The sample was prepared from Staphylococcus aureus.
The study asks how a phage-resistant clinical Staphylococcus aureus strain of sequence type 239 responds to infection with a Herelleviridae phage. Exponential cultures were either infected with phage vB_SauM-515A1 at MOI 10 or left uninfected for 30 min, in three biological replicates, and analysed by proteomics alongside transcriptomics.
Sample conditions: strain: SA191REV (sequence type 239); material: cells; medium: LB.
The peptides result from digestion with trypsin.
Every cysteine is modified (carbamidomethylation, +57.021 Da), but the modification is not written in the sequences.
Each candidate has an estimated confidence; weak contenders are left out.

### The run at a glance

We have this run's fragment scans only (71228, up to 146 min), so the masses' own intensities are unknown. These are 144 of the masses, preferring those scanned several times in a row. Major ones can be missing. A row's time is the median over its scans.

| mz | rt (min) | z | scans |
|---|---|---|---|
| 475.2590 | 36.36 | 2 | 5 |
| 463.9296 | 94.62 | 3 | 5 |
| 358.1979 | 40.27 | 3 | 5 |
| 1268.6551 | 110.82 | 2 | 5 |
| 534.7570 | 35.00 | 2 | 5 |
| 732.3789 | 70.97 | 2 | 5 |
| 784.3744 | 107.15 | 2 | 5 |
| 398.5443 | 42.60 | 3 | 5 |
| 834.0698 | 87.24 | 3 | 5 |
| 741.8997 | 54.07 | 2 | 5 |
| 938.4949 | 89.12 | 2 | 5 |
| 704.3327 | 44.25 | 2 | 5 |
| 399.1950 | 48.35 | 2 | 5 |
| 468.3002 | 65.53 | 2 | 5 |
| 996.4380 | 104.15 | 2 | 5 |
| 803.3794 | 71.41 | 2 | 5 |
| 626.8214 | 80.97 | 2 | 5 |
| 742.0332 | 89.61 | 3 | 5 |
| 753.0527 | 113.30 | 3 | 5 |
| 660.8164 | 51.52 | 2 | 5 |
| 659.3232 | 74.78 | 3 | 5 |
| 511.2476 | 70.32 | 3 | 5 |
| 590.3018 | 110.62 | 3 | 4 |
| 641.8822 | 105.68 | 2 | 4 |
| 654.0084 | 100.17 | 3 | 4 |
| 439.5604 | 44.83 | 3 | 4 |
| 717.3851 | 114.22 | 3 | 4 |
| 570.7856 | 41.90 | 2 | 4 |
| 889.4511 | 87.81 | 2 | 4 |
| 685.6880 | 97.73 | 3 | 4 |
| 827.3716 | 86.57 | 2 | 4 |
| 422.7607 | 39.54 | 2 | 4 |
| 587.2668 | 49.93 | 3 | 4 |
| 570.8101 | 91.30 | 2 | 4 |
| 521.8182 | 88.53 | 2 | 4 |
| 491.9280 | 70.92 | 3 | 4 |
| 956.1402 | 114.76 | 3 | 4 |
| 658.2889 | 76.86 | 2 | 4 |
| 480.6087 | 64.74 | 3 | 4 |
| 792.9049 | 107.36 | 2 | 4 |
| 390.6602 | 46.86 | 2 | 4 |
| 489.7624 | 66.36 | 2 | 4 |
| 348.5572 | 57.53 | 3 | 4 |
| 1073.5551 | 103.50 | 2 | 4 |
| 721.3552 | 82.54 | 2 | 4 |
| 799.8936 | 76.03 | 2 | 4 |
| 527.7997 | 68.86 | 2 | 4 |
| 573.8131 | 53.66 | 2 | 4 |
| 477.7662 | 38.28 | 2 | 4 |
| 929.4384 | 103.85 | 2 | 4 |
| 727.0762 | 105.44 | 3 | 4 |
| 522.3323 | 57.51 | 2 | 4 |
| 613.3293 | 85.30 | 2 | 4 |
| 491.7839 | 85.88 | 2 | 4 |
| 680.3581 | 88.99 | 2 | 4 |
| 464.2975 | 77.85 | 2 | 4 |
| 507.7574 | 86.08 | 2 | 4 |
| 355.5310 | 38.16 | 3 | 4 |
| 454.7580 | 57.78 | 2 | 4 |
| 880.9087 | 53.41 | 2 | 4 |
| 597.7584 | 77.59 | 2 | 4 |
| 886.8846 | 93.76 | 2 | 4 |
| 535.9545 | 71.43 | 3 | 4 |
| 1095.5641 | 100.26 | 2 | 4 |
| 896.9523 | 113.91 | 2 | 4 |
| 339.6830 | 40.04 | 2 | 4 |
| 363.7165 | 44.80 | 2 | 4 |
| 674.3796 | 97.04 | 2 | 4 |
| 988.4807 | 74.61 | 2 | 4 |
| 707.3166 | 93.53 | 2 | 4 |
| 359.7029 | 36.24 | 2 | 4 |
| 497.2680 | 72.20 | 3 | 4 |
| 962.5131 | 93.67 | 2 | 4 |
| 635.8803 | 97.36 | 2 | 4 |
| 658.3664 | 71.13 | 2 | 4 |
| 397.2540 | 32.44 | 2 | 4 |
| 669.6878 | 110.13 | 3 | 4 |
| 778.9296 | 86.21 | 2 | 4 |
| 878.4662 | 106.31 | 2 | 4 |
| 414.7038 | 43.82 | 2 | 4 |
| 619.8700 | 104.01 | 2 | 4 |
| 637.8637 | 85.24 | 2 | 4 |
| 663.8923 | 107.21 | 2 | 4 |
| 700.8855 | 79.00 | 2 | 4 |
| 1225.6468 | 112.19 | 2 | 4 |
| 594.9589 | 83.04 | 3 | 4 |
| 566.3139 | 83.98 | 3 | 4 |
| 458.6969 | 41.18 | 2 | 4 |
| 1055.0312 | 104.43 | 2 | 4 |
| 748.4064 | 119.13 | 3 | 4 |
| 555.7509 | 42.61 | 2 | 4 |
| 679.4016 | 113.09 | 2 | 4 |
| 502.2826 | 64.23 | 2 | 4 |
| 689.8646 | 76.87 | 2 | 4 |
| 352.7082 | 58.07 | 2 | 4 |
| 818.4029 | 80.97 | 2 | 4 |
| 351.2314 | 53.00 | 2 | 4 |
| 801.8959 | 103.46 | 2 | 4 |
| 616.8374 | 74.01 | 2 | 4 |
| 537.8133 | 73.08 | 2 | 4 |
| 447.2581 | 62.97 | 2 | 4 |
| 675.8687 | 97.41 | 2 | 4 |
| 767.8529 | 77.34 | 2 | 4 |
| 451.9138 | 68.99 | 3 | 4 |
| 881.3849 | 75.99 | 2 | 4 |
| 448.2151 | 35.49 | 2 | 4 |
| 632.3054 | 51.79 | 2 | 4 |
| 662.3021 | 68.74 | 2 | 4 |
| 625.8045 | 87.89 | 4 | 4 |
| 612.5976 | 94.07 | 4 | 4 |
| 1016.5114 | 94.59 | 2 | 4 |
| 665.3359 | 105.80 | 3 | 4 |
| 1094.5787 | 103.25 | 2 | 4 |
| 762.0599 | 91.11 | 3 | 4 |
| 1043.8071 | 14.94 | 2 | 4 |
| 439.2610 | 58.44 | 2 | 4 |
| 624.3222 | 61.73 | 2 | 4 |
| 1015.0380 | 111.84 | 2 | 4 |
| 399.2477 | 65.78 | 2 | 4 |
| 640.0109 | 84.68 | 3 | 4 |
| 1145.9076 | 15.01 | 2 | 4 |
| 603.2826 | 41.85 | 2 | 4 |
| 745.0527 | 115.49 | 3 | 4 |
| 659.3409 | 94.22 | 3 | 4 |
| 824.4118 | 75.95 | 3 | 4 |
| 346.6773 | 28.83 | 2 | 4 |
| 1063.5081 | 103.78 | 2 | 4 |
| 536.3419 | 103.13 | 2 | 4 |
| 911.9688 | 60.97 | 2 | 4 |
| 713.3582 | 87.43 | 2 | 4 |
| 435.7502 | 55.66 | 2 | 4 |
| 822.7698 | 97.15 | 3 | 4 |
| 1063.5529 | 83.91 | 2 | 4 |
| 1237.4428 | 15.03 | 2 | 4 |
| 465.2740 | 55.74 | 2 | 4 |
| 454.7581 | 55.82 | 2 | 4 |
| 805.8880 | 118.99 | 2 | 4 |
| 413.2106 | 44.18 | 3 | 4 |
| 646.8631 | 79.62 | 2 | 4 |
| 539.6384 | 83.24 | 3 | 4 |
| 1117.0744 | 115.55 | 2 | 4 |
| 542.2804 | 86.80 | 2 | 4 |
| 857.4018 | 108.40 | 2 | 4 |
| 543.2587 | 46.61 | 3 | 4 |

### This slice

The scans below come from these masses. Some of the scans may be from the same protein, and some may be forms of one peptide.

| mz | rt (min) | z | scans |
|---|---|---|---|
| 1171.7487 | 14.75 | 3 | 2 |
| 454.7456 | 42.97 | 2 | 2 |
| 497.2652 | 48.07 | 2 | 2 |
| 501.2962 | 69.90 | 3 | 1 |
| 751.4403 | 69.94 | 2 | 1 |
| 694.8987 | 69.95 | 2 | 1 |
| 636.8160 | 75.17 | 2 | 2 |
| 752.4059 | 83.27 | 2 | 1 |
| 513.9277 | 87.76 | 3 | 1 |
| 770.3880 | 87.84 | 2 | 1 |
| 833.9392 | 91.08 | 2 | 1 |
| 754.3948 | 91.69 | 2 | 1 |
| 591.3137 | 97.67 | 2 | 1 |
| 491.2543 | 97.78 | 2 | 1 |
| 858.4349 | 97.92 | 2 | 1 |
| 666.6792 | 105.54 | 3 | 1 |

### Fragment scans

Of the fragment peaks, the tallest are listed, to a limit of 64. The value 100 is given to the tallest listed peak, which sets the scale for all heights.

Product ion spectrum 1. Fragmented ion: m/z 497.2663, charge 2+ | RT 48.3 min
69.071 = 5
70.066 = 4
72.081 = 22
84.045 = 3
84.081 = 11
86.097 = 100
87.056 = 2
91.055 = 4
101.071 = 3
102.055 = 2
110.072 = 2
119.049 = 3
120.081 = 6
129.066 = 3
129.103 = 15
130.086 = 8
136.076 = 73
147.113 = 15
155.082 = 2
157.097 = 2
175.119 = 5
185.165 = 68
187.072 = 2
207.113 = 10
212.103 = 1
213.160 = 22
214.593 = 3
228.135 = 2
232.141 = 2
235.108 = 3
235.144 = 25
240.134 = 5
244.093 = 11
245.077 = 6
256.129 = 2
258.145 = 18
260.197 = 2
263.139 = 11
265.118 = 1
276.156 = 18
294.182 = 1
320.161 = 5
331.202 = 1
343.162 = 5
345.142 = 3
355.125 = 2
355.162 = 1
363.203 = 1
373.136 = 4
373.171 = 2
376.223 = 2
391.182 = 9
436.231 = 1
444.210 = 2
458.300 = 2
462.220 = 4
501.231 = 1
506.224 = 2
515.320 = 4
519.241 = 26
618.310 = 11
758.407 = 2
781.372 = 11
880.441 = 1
Fragment matches: imm L/I 86.10; imm Y 136.08; a2 185.17; y5 519.24; internal VY-CO 235.14; b2 213.16; imm V 72.08; y2-H2O 258.15; y2 276.16; y1-H2O 129.10; y1 147.11; y6 618.31; y7 781.37; internal VY 263.14; imm K-NH3 84.08; internal GAD 244.09; y3 391.18; y1-NH3 130.09; internal DE 245.08; internal YVG 320.16; internal VGAD 343.16; y4 462.22; internal GADE 373.14; imm E-H2O 84.05; internal GA-CO 101.07; internal GA 129.07; internal VG 157.10; imm E 102.06; y3-H2O 373.17; internal VGA 228.14; internal AD 187.07; b3 376.22; y4-H2O 444.21; y8 880.44; y5-H2O 501.23
Potential peptides:
1. IVYVGADEK, near certain, 99%
Source protein: Lipoprotein (sstD, O87828)

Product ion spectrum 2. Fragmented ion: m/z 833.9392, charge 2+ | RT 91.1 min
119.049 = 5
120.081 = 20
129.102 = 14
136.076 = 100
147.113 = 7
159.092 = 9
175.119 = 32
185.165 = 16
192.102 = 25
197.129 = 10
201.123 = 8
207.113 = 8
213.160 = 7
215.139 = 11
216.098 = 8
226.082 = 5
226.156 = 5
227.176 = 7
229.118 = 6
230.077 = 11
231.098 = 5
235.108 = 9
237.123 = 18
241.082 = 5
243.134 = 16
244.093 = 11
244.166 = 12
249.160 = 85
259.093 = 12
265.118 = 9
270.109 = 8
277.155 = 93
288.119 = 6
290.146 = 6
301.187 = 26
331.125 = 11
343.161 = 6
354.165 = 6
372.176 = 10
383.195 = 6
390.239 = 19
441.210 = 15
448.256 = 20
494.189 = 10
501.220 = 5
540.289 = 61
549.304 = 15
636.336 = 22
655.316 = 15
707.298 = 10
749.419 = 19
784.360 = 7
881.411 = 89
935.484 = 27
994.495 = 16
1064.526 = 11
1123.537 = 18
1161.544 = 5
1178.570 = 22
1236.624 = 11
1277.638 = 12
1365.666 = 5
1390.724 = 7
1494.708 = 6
Fragment matches: imm Y 136.08; b2 277.16; a2 249.16; y9 935.48; y3 301.19; y11 1178.57; y6 636.34; imm F 120.08; y4 448.26; y7 749.42; b3 390.24; internal LV-CO 185.17; internal EL 243.13; y5 549.30; y1-H2O 129.10; y12 1277.64; y2 244.17; internal EL-CO 215.14; internal NE 244.09; y10 1064.53; internal NE-CO 216.10; internal LS 201.12; internal LL 227.18; internal LV 213.16; y1 147.11; y13 1390.72; internal VNE 343.16; y2-H2O 226.16; y11-NH3 1161.54; internal NE-H2O 226.08
Potential peptides:
1. YLLVNEGELSTFGPK, near certain, 99%
Source protein: Lipoprotein (sstD, O87828)

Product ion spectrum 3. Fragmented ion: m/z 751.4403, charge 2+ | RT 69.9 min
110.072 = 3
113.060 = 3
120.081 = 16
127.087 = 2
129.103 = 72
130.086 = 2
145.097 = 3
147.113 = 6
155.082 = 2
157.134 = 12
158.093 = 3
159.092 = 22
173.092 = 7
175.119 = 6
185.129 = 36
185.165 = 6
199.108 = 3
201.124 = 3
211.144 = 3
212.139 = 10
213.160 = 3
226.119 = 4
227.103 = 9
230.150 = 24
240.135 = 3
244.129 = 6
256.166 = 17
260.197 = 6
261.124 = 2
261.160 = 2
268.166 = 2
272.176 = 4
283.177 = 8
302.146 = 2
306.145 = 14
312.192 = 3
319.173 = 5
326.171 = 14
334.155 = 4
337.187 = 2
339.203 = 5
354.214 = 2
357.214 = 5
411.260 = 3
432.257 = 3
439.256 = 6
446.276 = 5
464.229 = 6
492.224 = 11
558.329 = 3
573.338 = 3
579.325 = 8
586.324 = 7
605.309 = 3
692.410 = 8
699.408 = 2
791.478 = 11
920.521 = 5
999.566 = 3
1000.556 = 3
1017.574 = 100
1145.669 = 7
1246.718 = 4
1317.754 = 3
Fragment matches: y9 1017.57; b2 185.13; internal TK 230.15; b3 256.17; imm F 120.08; internal PEV 326.17; a2 157.13; y7 791.48; internal TK-H2O 212.14; internal PE 227.10; y6 692.41; y5 579.33; y10 1145.67; internal AT 173.09; internal PEVIF 586.32; y1 175.12; internal VI-CO 185.17; internal AAT 244.13; internal PEVI 439.26; b4 357.21; y8 920.52; y3 319.17; b4-H2O 339.20; y11 1246.72; internal AAT-H2O 226.12; y4 432.26; internal VI 213.16; y12 1317.75; y9-H2O 999.57; y9-NH3 1000.56; internal PE-CO 199.11; y1-NH3 158.09; internal AT-CO 145.10; y10++ 573.34; internal IS 201.12; internal IF 261.16; y3-NH3 302.15; internal AT-H2O 155.08; internal PEVIFI 699.41
Potential peptides:
1. IAATKPEVIFISGR, near certain, 99%
Source protein: Lipoprotein (sstD, O87828)

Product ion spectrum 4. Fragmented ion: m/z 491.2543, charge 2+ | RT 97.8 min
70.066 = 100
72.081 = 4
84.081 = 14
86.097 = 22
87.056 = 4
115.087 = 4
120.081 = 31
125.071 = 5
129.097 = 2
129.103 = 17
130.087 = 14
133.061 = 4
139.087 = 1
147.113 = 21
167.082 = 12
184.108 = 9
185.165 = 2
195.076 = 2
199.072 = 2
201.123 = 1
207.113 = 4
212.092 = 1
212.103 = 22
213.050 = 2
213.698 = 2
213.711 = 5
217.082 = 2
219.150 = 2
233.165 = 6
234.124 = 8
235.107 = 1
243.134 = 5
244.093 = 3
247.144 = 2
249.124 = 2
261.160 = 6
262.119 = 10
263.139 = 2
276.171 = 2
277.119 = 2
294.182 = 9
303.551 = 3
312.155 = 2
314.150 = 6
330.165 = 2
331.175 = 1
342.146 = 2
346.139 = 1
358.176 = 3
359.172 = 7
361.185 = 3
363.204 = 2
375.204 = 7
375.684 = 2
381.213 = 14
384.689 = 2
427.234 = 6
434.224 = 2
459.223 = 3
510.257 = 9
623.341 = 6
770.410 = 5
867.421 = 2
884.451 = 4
Fragment matches: imm P 70.07; imm F 120.08; imm L/I 86.10; b2 212.10; y1 147.11; y1-H2O 129.10; imm K-NH3 84.08; y3 381.21; y1-NH3 130.09; internal NF 262.12; y2 294.18; y4 510.26; a2 184.11; internal NF-CO 234.12; b3 359.17; internal NFL 375.20; y5 623.34; internal FL 261.16; internal FL-CO 233.17; internal LE 243.13; y6 770.41; internal SF-CO 207.11; imm N 87.06; y7 884.45; b2-NH3 195.08; internal LES-H2O 312.16; b3-NH3 342.15; y2-H2O 276.17; internal ES-H2O 199.07; internal ES 217.08; y3-H2O 363.20; internal LES 330.17; y7-NH3 867.42; internal SF 235.11; a3 331.18
Potential peptides:
1. PNFLESFK, near certain, 99%
Source protein: Lipoprotein (sstD, O87828)

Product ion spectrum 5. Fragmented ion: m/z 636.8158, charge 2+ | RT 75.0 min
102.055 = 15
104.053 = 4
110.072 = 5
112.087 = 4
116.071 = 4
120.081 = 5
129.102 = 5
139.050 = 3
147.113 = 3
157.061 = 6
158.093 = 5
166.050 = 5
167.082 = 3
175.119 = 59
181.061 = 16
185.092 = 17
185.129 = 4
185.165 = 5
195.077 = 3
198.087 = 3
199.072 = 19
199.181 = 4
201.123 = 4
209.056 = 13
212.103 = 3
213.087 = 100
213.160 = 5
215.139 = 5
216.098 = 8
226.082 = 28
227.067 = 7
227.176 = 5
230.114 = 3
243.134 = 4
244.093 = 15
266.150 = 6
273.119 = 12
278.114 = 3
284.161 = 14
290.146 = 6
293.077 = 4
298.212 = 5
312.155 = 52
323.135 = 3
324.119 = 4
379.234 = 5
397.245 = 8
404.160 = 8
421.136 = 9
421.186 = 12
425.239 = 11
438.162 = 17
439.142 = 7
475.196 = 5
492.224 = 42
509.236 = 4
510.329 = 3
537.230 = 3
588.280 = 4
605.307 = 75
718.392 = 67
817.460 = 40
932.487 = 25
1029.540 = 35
Fragment matches: internal PD 213.09; y5 605.31; y6 718.39; y1 175.12; internal PDV 312.16; y4 492.22; y7 817.46; y9 1029.54; b2-H2O 226.08; y8 932.49; internal PD-CO 185.09; b4-H2O 438.16; b2 244.09; a1 102.06; y3 421.19; y2-NH3 273.12; internal PDVI 425.24; a2 216.10; y3-NH3 404.16; b4-NH3 439.14; b2-NH3 227.07; y2 290.15; internal IL 227.18; y4-NH3 475.20; y1-NH3 158.09; internal ILA 298.21; internal VI-CO 185.17; internal VI 213.16; b3-NH3 324.12; internal LA 185.13; internal IL-CO 199.18; y5-NH3 588.28; imm M 104.05; imm R-NH3 112.09; b3-H2O 323.14; b5-H2O 537.23; internal NP 212.10
Potential peptides:
1. ENPDVILAMDR, near certain, 99%
Source protein: Lipoprotein (sstD, O87828)

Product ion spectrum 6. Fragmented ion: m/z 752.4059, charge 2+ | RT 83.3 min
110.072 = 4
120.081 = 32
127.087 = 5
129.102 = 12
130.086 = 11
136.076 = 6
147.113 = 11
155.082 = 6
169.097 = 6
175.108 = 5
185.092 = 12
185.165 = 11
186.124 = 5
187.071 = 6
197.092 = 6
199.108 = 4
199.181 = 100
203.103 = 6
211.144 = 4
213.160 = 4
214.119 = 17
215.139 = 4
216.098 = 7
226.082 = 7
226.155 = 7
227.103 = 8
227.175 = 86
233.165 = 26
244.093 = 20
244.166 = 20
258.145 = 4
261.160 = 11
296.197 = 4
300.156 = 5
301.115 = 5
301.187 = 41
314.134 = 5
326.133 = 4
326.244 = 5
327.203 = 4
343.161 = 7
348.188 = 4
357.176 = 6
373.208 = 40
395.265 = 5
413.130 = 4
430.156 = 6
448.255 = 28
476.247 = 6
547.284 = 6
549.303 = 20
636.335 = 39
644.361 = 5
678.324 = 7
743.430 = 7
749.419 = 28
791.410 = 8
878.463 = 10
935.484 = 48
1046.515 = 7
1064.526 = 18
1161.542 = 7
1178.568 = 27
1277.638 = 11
Relative to scan 2, the neutral mass is about 163.07 Da lighter. Recurring here: that scan's y4, y5, y6, y7, y9, y10, y11 and y12. Shifted by that mass: scan 2's b3 to 227.18 (b2 here).
Fragment matches: a2 199.18; b2 227.18; y9 935.48; y3 301.19; y6 636.34; imm F 120.08; y4 448.26; y7 749.42; y11 1178.57; y5 549.30; internal NE 244.09; y2 244.17; y10 1064.53; internal VN 214.12; y1-H2O 129.10; y12 1277.64; y1 147.11; internal LV-CO 185.17; y1-NH3 130.09; y8 878.46; internal NE-H2O 226.08; y10-H2O 1046.52; internal NE-CO 216.10; y2-H2O 226.16; internal VNE 343.16; y11-NH3 1161.54; internal EG 187.07; internal NEGE 430.16; internal GP 155.08; internal GEL 300.16; internal GP-CO 127.09; b3 326.24; internal VN-CO 186.12; internal NEG 301.12; internal LV 213.16; internal LVN 327.20
Potential peptides:
1. LLVNEGELSTFGPK, near certain, 99%
Source protein: Lipoprotein (sstD, O87828)

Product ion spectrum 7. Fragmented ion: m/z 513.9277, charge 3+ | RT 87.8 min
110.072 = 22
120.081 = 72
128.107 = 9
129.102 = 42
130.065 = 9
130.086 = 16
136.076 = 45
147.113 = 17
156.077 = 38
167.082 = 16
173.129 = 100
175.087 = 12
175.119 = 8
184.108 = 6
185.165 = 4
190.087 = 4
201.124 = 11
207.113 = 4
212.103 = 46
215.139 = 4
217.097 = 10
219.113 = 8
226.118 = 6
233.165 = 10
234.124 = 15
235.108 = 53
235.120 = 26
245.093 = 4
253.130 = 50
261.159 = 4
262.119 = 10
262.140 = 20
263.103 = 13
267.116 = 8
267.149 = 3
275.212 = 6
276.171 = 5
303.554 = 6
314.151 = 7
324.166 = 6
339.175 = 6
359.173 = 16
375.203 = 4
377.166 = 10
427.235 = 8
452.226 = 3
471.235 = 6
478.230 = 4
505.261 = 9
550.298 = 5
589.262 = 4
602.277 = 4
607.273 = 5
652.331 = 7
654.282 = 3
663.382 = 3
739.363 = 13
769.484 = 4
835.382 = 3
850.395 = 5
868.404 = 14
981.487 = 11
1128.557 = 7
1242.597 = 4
Fragment matches: a2 173.13; imm F 120.08; internal SF 235.11; internal PN 212.10; y1-H2O 129.10; y2 262.14; y1 147.11; internal PNF 359.17; y1-NH3 130.09; internal NF-CO 234.12; y7 868.40; y6 739.36; b2 201.12; y8 981.49; y3 377.17; internal SF-H2O 217.10; internal FL-CO 233.17; internal NF 262.12; y4 505.26; y9 1128.56; y5 652.33; internal PN-CO 184.11; internal FK 276.17; y7-H2O 850.40; internal SFKD 478.23; internal FL 261.16; internal SF-CO 207.11; internal NFL 375.20; y10 1242.60
Potential peptides:
1. SLPNFLESFKDDK, near certain, 99%
Source protein: Lipoprotein (sstD, O87828)

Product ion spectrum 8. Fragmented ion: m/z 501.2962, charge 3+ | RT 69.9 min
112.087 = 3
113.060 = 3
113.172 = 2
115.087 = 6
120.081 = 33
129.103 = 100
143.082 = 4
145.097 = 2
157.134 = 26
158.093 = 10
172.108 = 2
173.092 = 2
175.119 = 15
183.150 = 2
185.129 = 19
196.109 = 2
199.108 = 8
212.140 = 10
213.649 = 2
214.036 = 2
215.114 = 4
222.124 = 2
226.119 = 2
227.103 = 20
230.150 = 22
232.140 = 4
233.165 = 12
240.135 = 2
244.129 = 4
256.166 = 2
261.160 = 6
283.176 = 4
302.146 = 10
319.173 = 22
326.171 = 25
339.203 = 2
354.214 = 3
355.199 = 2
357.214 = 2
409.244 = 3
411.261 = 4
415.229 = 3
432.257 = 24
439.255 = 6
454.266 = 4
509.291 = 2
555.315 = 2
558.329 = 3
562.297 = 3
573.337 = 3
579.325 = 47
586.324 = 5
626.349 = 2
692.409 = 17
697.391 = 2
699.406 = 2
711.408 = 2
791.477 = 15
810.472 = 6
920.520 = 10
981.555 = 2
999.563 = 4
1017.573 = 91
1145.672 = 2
Same neutral mass as scan 3, at another charge and at about the same time. Recurring here: scan 3's y4, y5, y6, y7, y8, y9, y10 and y10++.
Fragment matches: y9 1017.57; y5 579.33; imm F 120.08; a2 157.13; internal PEV 326.17; y4 432.26; internal TK 230.15; y3 319.17; internal PE 227.10; b2 185.13; y6 692.41; y1 175.12; y7 791.48; internal IF-CO 233.17; internal TK-H2O 212.14; y1-NH3 158.09; y3-NH3 302.15; y8 920.52; internal PE-CO 199.11; internal IF 261.16; b8 810.47; internal PEVI 439.26; internal AA-CO 115.09; internal PEVIF 586.32; internal AAT 244.13; internal KPEV 454.27; y2-NH3 215.11; y2 232.14; y9-H2O 999.56; internal AA 143.08; imm R-NH3 112.09; y4-NH3 415.23; y5-NH3 562.30; y10++ 573.34; internal AT 173.09; internal AT-CO 145.10; y10 1145.67; b4 357.21; b3 256.17; y9++ 509.29; internal AAT-H2O 226.12; b7 711.41; internal PEVIFI 699.41; b4-H2O 339.20; internal KPE 355.20
Potential peptides:
1. IAATKPEVIFISGR, near certain, 99%
Source protein: Lipoprotein (sstD, O87828)

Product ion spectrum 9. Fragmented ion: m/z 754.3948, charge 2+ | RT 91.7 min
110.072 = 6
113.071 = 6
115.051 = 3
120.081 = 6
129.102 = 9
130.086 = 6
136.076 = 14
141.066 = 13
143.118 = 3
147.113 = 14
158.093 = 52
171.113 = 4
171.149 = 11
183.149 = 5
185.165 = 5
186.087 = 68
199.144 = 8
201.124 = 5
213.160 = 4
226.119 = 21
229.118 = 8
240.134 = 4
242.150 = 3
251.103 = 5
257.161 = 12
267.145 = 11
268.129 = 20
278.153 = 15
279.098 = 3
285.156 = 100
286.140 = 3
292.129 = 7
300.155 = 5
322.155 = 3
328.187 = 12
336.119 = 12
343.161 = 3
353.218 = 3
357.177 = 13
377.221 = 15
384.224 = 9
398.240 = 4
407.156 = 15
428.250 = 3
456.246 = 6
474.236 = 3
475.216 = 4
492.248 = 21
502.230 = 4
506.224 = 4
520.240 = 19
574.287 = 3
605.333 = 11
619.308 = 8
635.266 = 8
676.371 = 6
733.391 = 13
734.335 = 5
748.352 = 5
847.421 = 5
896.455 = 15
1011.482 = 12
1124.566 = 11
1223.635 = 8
Fragment matches: b3 285.16; b2 186.09; a2 158.09; y4 492.25; b3-NH3 268.13; y2 278.15; y3 377.22; internal DYGA 407.16; y8 896.46; imm Y 136.08; y1 147.11; y7 733.39; internal GALD 357.18; a3 257.16; internal VLD 328.19; y9 1011.48; internal DYG 336.12; y10 1124.57; internal VV-CO 171.15; b3-H2O 267.15; y5 605.33; y1-H2O 129.10; b4 384.22; internal VV 199.14; internal LD 229.12; y11 1223.64; internal YGA 292.13; y1-NH3 130.09; y6 676.37; internal LD-CO 201.12; internal ALD 300.16; internal VL-CO 185.17; internal DY-CO 251.10; internal VL 213.16; internal AV 171.11; internal GAL 242.15; internal DY 279.10; internal AV-CO 143.12; y4-H2O 474.24
Potential peptides:
1. NAVVLDYGALDVMK, near certain, 99%
Source protein: Lipoprotein (sstD, O87828)

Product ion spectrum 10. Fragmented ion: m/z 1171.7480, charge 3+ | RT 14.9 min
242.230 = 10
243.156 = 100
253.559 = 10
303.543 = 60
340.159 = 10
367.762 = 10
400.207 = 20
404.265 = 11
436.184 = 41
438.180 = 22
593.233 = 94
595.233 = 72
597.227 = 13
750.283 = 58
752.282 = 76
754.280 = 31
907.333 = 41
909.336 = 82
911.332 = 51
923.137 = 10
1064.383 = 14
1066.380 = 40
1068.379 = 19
Fragment matches: none
Potential peptides: no peptide assigned

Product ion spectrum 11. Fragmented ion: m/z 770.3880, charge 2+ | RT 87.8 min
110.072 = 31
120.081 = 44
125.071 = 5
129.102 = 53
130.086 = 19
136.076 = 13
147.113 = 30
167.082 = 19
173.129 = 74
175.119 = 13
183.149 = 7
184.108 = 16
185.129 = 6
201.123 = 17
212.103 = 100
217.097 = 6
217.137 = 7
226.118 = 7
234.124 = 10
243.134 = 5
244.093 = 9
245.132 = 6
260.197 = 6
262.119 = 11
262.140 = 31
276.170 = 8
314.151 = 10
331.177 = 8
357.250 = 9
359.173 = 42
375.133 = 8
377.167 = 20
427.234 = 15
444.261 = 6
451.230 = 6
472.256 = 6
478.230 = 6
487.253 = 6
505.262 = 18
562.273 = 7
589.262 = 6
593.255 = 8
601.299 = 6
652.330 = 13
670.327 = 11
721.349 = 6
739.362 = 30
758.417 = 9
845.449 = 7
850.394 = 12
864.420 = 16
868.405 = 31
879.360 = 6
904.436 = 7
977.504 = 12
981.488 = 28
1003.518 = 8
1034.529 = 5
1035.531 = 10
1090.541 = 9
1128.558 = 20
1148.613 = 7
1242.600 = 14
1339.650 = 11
Same neutral mass as scan 7, at another charge and at about the same time. The peaks in common include that scan's y3, y4, y5, y6, y7, y8, y9 and y10.
Fragment matches: internal PN 212.10; a2 173.13; y1-H2O 129.10; imm F 120.08; internal PNF 359.17; y2 262.14; y7 868.41; y6 739.36; y1 147.11; y8 981.49; y9 1128.56; y3 377.17; y1-NH3 130.09; y4 505.26; b2 201.12; internal PN-CO 184.11; y10 1242.60; y5 652.33; y7-H2O 850.39; y11++ 670.33; internal NF 262.12; y11 1339.65; internal NF-CO 234.12; internal FK 276.17; internal SFKD 478.23; y4-H2O 487.25; internal PNFLE 601.30; internal LPNF 472.26; y6-H2O 721.35; internal LE 243.13
Potential peptides:
1. SLPNFLESFKDDK, near certain, 99%
Source protein: Lipoprotein (sstD, O87828)
Likely interfering peptide: LAHEINADLIMSGTSGLNAVER/3 at m/z 771.06, with y1 175.12; b2 185.13; b4 451.23; y7 758.42; y8 845.45; b8 864.42; b9 977.50; y10 1003.52

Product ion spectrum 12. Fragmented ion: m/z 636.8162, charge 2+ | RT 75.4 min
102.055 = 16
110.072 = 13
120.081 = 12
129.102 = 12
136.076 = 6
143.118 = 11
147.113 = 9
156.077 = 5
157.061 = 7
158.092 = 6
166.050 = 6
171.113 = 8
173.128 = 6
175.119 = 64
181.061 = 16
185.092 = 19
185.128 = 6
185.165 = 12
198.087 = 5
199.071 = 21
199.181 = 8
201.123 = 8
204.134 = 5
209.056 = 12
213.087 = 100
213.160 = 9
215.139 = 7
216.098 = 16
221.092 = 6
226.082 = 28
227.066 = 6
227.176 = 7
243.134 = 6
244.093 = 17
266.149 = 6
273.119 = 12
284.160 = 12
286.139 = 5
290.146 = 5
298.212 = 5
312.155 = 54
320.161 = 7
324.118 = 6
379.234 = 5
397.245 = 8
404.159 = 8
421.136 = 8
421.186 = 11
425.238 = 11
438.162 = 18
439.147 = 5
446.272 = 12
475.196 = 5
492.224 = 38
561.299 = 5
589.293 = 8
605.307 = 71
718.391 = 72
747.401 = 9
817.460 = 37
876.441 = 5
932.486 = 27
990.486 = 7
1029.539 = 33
Same precursor as scan 5 and at about the same time. Shared peaks include scan 5's y2, y3, y4, y5, y6, y7, y8 and y9.
Fragment matches: internal PD 213.09; y6 718.39; y5 605.31; y1 175.12; internal PDV 312.16; y4 492.22; y7 817.46; y9 1029.54; b2-H2O 226.08; y8 932.49; internal PD-CO 185.09; b4-H2O 438.16; b2 244.09; a1 102.06; a2 216.10; internal VI-CO 185.17; y2-NH3 273.12; y3 421.19; internal PDVI 425.24; internal VI 213.16; y3-NH3 404.16; internal IL-CO 199.18; internal IL 227.18; y1-NH3 158.09; b2-NH3 227.07; internal LA 185.13; b3-NH3 324.12; b4-NH3 439.15; y2 290.15; y4-NH3 475.20; internal ILA 298.21
Potential peptides:
1. ENPDVILAMDR, near certain, 99%
Source protein: Lipoprotein (sstD, O87828)

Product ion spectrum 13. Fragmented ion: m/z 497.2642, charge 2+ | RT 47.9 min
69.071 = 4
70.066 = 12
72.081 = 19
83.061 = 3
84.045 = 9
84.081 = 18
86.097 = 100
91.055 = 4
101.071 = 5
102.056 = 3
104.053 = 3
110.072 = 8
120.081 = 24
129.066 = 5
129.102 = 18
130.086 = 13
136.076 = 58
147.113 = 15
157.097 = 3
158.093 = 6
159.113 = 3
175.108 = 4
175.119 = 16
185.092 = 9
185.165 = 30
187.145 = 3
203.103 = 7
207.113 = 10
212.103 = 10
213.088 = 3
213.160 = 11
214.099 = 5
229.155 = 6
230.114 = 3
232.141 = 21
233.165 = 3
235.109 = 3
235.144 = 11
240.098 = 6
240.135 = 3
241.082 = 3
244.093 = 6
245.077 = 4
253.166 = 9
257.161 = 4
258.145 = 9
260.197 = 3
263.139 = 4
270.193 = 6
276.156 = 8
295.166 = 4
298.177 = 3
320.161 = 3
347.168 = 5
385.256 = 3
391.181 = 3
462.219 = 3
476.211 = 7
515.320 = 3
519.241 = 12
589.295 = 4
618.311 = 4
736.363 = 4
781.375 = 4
The same precursor as scan 1 and at about the same time. The peaks in common include scan 1's b2, y1, y2, y3, y4, y5, y6 and y7.
Fragment matches: imm L/I 86.10; imm Y 136.08; a2 185.17; imm V 72.08; y1-H2O 129.10; imm K-NH3 84.08; y1 147.11; y1-NH3 130.09; y5 519.24; internal VY-CO 235.14; b2 213.16; y2-H2O 258.15; imm E-H2O 84.05; y2 276.16; internal GAD 244.09; internal GA-CO 101.07; internal GA 129.07; y6 618.31; internal VY 263.14; y7 781.38; internal DE 245.08; imm E 102.06; y3 391.18; internal VG 157.10; internal YVG 320.16; y4 462.22
Potential peptides:
1. IVYVGADEK, near certain, 99%
Source protein: Lipoprotein (sstD, O87828)

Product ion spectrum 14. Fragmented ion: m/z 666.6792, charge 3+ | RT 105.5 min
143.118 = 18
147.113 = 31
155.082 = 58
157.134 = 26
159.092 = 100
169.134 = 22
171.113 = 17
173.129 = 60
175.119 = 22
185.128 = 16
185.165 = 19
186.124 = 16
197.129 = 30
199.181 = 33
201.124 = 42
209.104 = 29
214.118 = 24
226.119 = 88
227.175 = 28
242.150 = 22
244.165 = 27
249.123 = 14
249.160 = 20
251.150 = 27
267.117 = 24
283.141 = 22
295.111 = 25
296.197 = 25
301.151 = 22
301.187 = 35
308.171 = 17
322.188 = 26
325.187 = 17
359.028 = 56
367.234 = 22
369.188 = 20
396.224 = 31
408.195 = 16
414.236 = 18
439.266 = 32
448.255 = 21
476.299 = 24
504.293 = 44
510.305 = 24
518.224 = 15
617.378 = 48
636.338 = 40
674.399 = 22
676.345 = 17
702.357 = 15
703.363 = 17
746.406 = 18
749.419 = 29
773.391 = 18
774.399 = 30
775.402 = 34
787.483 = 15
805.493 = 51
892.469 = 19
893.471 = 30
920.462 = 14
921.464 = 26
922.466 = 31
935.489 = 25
Against scan 2, the neutral mass is about 331.15 Da heavier. The peaks in common include scan 2's y1, y2, y3, y4, y6, y7 and y9.
Fragment matches: a2 173.13; b2 201.12; y6 636.34; y3 301.19; y1 147.11; y7 749.42; y2 244.17; y9 935.49; y4 448.26
Potential peptides:
1. TVMYLLVNEGELSTFGPK, very likely, 90%
Source protein: Lipoprotein (sstD, O87828)
Likely interfering peptide: RPDYIGAFWNVVNWEK/3 at m/z 665.34, with b3 369.19; b6 702.36; b7 773.39; b8 920.46

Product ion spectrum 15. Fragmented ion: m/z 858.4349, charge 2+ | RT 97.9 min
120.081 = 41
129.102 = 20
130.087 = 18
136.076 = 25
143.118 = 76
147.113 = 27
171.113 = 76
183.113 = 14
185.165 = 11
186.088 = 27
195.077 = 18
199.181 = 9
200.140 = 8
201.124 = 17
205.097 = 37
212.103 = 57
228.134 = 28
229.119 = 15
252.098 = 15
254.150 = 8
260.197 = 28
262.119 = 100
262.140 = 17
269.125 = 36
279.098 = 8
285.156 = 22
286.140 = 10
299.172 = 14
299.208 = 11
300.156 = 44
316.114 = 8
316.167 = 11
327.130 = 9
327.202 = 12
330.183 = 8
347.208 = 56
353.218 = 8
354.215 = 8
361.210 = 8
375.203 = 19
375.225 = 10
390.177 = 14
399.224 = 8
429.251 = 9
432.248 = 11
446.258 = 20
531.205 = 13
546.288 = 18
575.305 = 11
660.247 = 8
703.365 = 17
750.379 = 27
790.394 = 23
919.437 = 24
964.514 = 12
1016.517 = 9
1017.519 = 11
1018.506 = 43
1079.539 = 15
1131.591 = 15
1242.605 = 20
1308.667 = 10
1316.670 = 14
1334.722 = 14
Fragment matches: b3 262.12; a4 347.21; imm F 120.08; b2 205.10; internal GGL 228.13; y7 750.38; y1 147.11; imm Y 136.08; internal NAV 285.16; y1-H2O 129.10; y11 1242.61; b4 375.20; y1-NH3 130.09; y5 546.29; y2 262.14; y10 1079.54; internal GFNA 390.18; y9 964.51; internal GGLV 327.20; y4 432.25; internal AVD 286.14; y3 361.21
Potential peptides:
1. FGGLVYDTLGFNAVDK, near certain, 99%
Source protein: Lipoprotein (sstD, O87828)
Likely interfering peptide: GLEVGQIVESGAEADIK/2 at m/z 857.95, with b2 171.11; y2 260.20; b3 300.16; y3 375.23; b4 399.22; y4 446.26; y5 575.31; y7 703.37; y8 790.39; y9 919.44; y10 1018.51; y11 1131.59; y13 1316.67

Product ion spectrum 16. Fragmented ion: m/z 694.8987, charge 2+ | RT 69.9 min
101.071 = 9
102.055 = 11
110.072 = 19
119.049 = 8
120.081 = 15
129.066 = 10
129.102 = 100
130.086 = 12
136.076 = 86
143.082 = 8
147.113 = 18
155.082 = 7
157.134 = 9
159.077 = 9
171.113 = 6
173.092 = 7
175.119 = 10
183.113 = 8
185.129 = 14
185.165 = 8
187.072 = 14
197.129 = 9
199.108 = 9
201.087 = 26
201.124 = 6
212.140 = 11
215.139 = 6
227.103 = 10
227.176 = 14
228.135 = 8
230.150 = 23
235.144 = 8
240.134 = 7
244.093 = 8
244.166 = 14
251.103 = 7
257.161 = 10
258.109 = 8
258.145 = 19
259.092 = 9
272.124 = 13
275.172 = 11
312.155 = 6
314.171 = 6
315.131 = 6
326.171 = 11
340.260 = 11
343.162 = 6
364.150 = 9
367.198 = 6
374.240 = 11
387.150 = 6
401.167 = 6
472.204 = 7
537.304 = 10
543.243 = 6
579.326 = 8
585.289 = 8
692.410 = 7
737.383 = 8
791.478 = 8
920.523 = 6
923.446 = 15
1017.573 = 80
Against scan 3, the neutral mass is about 113.08 Da lighter. Recurring here: scan 3's y1, y5, y6, y7, y8 and y9. Moved by the same mass: that scan's b3 to 143.08 (b2 here).
Fragment matches: y9 1017.57; imm F 120.08; imm E 102.06; y1 175.12; y7 791.48; y5 579.33; b2 143.08; y6 692.41; y8 920.52
Potential peptides:
1. AATKPEVIFISGR, near certain, 99%
Source protein: Lipoprotein (sstD, O87828)

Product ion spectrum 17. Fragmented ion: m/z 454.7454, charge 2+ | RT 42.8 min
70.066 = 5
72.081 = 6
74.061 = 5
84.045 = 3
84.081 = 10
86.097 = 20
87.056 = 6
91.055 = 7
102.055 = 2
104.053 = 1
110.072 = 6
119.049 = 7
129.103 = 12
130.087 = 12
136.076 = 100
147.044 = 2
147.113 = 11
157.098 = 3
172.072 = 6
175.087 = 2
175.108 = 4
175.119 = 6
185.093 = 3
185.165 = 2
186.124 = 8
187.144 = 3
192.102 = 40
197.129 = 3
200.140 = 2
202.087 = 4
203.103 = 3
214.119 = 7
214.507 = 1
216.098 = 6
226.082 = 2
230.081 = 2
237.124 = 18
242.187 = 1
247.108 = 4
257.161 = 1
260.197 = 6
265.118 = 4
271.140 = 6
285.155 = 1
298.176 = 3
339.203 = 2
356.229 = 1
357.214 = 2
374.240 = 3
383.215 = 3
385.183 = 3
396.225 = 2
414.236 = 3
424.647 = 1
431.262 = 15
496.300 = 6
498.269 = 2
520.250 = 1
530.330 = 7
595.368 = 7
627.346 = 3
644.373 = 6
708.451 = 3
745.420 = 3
Fragment matches: imm Y 136.08; imm L/I 86.10; a2 237.12; y4 431.26; y1-NH3 130.09; y1-H2O 129.10; y1 147.11; imm K-NH3 84.08; internal NV-CO 186.12; internal NV 214.12; y5 530.33; y6 644.37; internal GN 172.07; internal TN 216.10; y2 260.20; imm N 87.06; imm V 72.08; internal NVG 271.14; imm T 74.06; b2-H2O 247.11; b2 265.12; y3 374.24; y4-NH3 414.24; y6-NH3 627.35; internal NVGN 385.18; y7 745.42; internal VG 157.10; y3-NH3 357.21; y2-H2O 242.19; y3-H2O 356.23; internal GNL 285.16
Potential peptides:
1. YTNVGNLK, near certain, 99%
Source protein: Lipoprotein (sstD, O87828)

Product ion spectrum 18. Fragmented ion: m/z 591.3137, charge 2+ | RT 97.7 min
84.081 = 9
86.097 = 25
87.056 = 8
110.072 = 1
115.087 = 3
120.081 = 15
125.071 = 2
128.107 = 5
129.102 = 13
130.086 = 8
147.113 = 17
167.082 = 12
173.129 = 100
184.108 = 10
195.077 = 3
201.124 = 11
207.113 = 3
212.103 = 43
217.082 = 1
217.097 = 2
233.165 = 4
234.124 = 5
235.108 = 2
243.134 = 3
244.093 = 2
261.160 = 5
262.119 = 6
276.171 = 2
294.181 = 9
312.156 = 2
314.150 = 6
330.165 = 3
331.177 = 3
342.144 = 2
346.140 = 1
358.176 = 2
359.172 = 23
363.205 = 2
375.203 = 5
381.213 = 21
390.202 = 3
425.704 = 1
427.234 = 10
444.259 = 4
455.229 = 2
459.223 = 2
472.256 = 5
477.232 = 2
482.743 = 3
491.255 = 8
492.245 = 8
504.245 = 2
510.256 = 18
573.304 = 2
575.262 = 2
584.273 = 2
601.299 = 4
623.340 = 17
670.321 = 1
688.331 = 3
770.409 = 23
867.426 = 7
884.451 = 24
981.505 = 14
Compared with scan 4, this peptide measures about 200.12 Da heavier. Recurring here: that scan's y1, y2, y3, y4, y5, y6 and y7.
Fragment matches: a2 173.13; internal PN 212.10; imm L/I 86.10; y7 884.45; y6 770.41; internal PNF 359.17; y3 381.21; y4 510.26; y1 147.11; y5 623.34; imm F 120.08; y8 981.51; y1-H2O 129.10; b2 201.12; internal PN-CO 184.11; y2 294.18; imm K-NH3 84.08; y8++ 491.26; imm N 87.06; y4-H2O 492.25; y1-NH3 130.09; y7-NH3 867.43; internal NF 262.12; internal LPNF 472.26; internal NF-CO 234.12; internal FL 261.16; internal NFL 375.20; internal PNFLE 601.30; internal FL-CO 233.17; y8-NH3++ 482.74; internal LE 243.13; internal SF-CO 207.11; internal FLE 390.20; internal LES 330.17; internal PNFLES 688.33; y2-H2O 276.17; internal SF 235.11; y3-H2O 363.21; internal NFLE 504.25; internal FLES 477.23; internal LES-H2O 312.16; internal SF-H2O 217.10; internal ES 217.08
Potential peptides:
1. SLPNFLESFK, near certain, 99%
Source protein: Lipoprotein (sstD, O87828)

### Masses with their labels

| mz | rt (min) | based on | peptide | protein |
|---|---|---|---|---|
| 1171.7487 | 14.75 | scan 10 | not assigned | - |
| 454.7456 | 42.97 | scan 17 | YTNVGNLK | sstD |
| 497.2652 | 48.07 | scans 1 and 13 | IVYVGADEK | sstD |
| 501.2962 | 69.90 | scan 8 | IAATKPEVIFISGR | sstD |
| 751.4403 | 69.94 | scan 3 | IAATKPEVIFISGR | sstD |
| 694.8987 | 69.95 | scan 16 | AATKPEVIFISGR | sstD |
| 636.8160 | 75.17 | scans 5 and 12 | ENPDVILAMDR | sstD |
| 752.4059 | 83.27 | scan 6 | LLVNEGELSTFGPK | sstD |
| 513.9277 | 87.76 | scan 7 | SLPNFLESFKDDK | sstD |
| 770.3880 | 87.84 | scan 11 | SLPNFLESFKDDK | sstD |
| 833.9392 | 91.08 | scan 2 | YLLVNEGELSTFGPK | sstD |
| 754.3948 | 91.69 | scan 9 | NAVVLDYGALDVMK | sstD |
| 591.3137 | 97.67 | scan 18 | SLPNFLESFK | sstD |
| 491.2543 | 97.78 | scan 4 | PNFLESFK | sstD |
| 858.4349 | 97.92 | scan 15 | FGGLVYDTLGFNAVDK | sstD |
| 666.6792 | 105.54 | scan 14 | TVMYLLVNEGELSTFGPK | sstD |

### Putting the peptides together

- Scans 1, 2, 3, 4, 5, 6, 7, 8, 9, 11, 12, 13, 14, 15, 16, 17 and 18: 13 peptides of Lipoprotein (sstD, O87828). These scans cover residues 72-85, 104-124, 131-144, 163-171, 218-235, 238-253 and 272-282 of its 342 residues.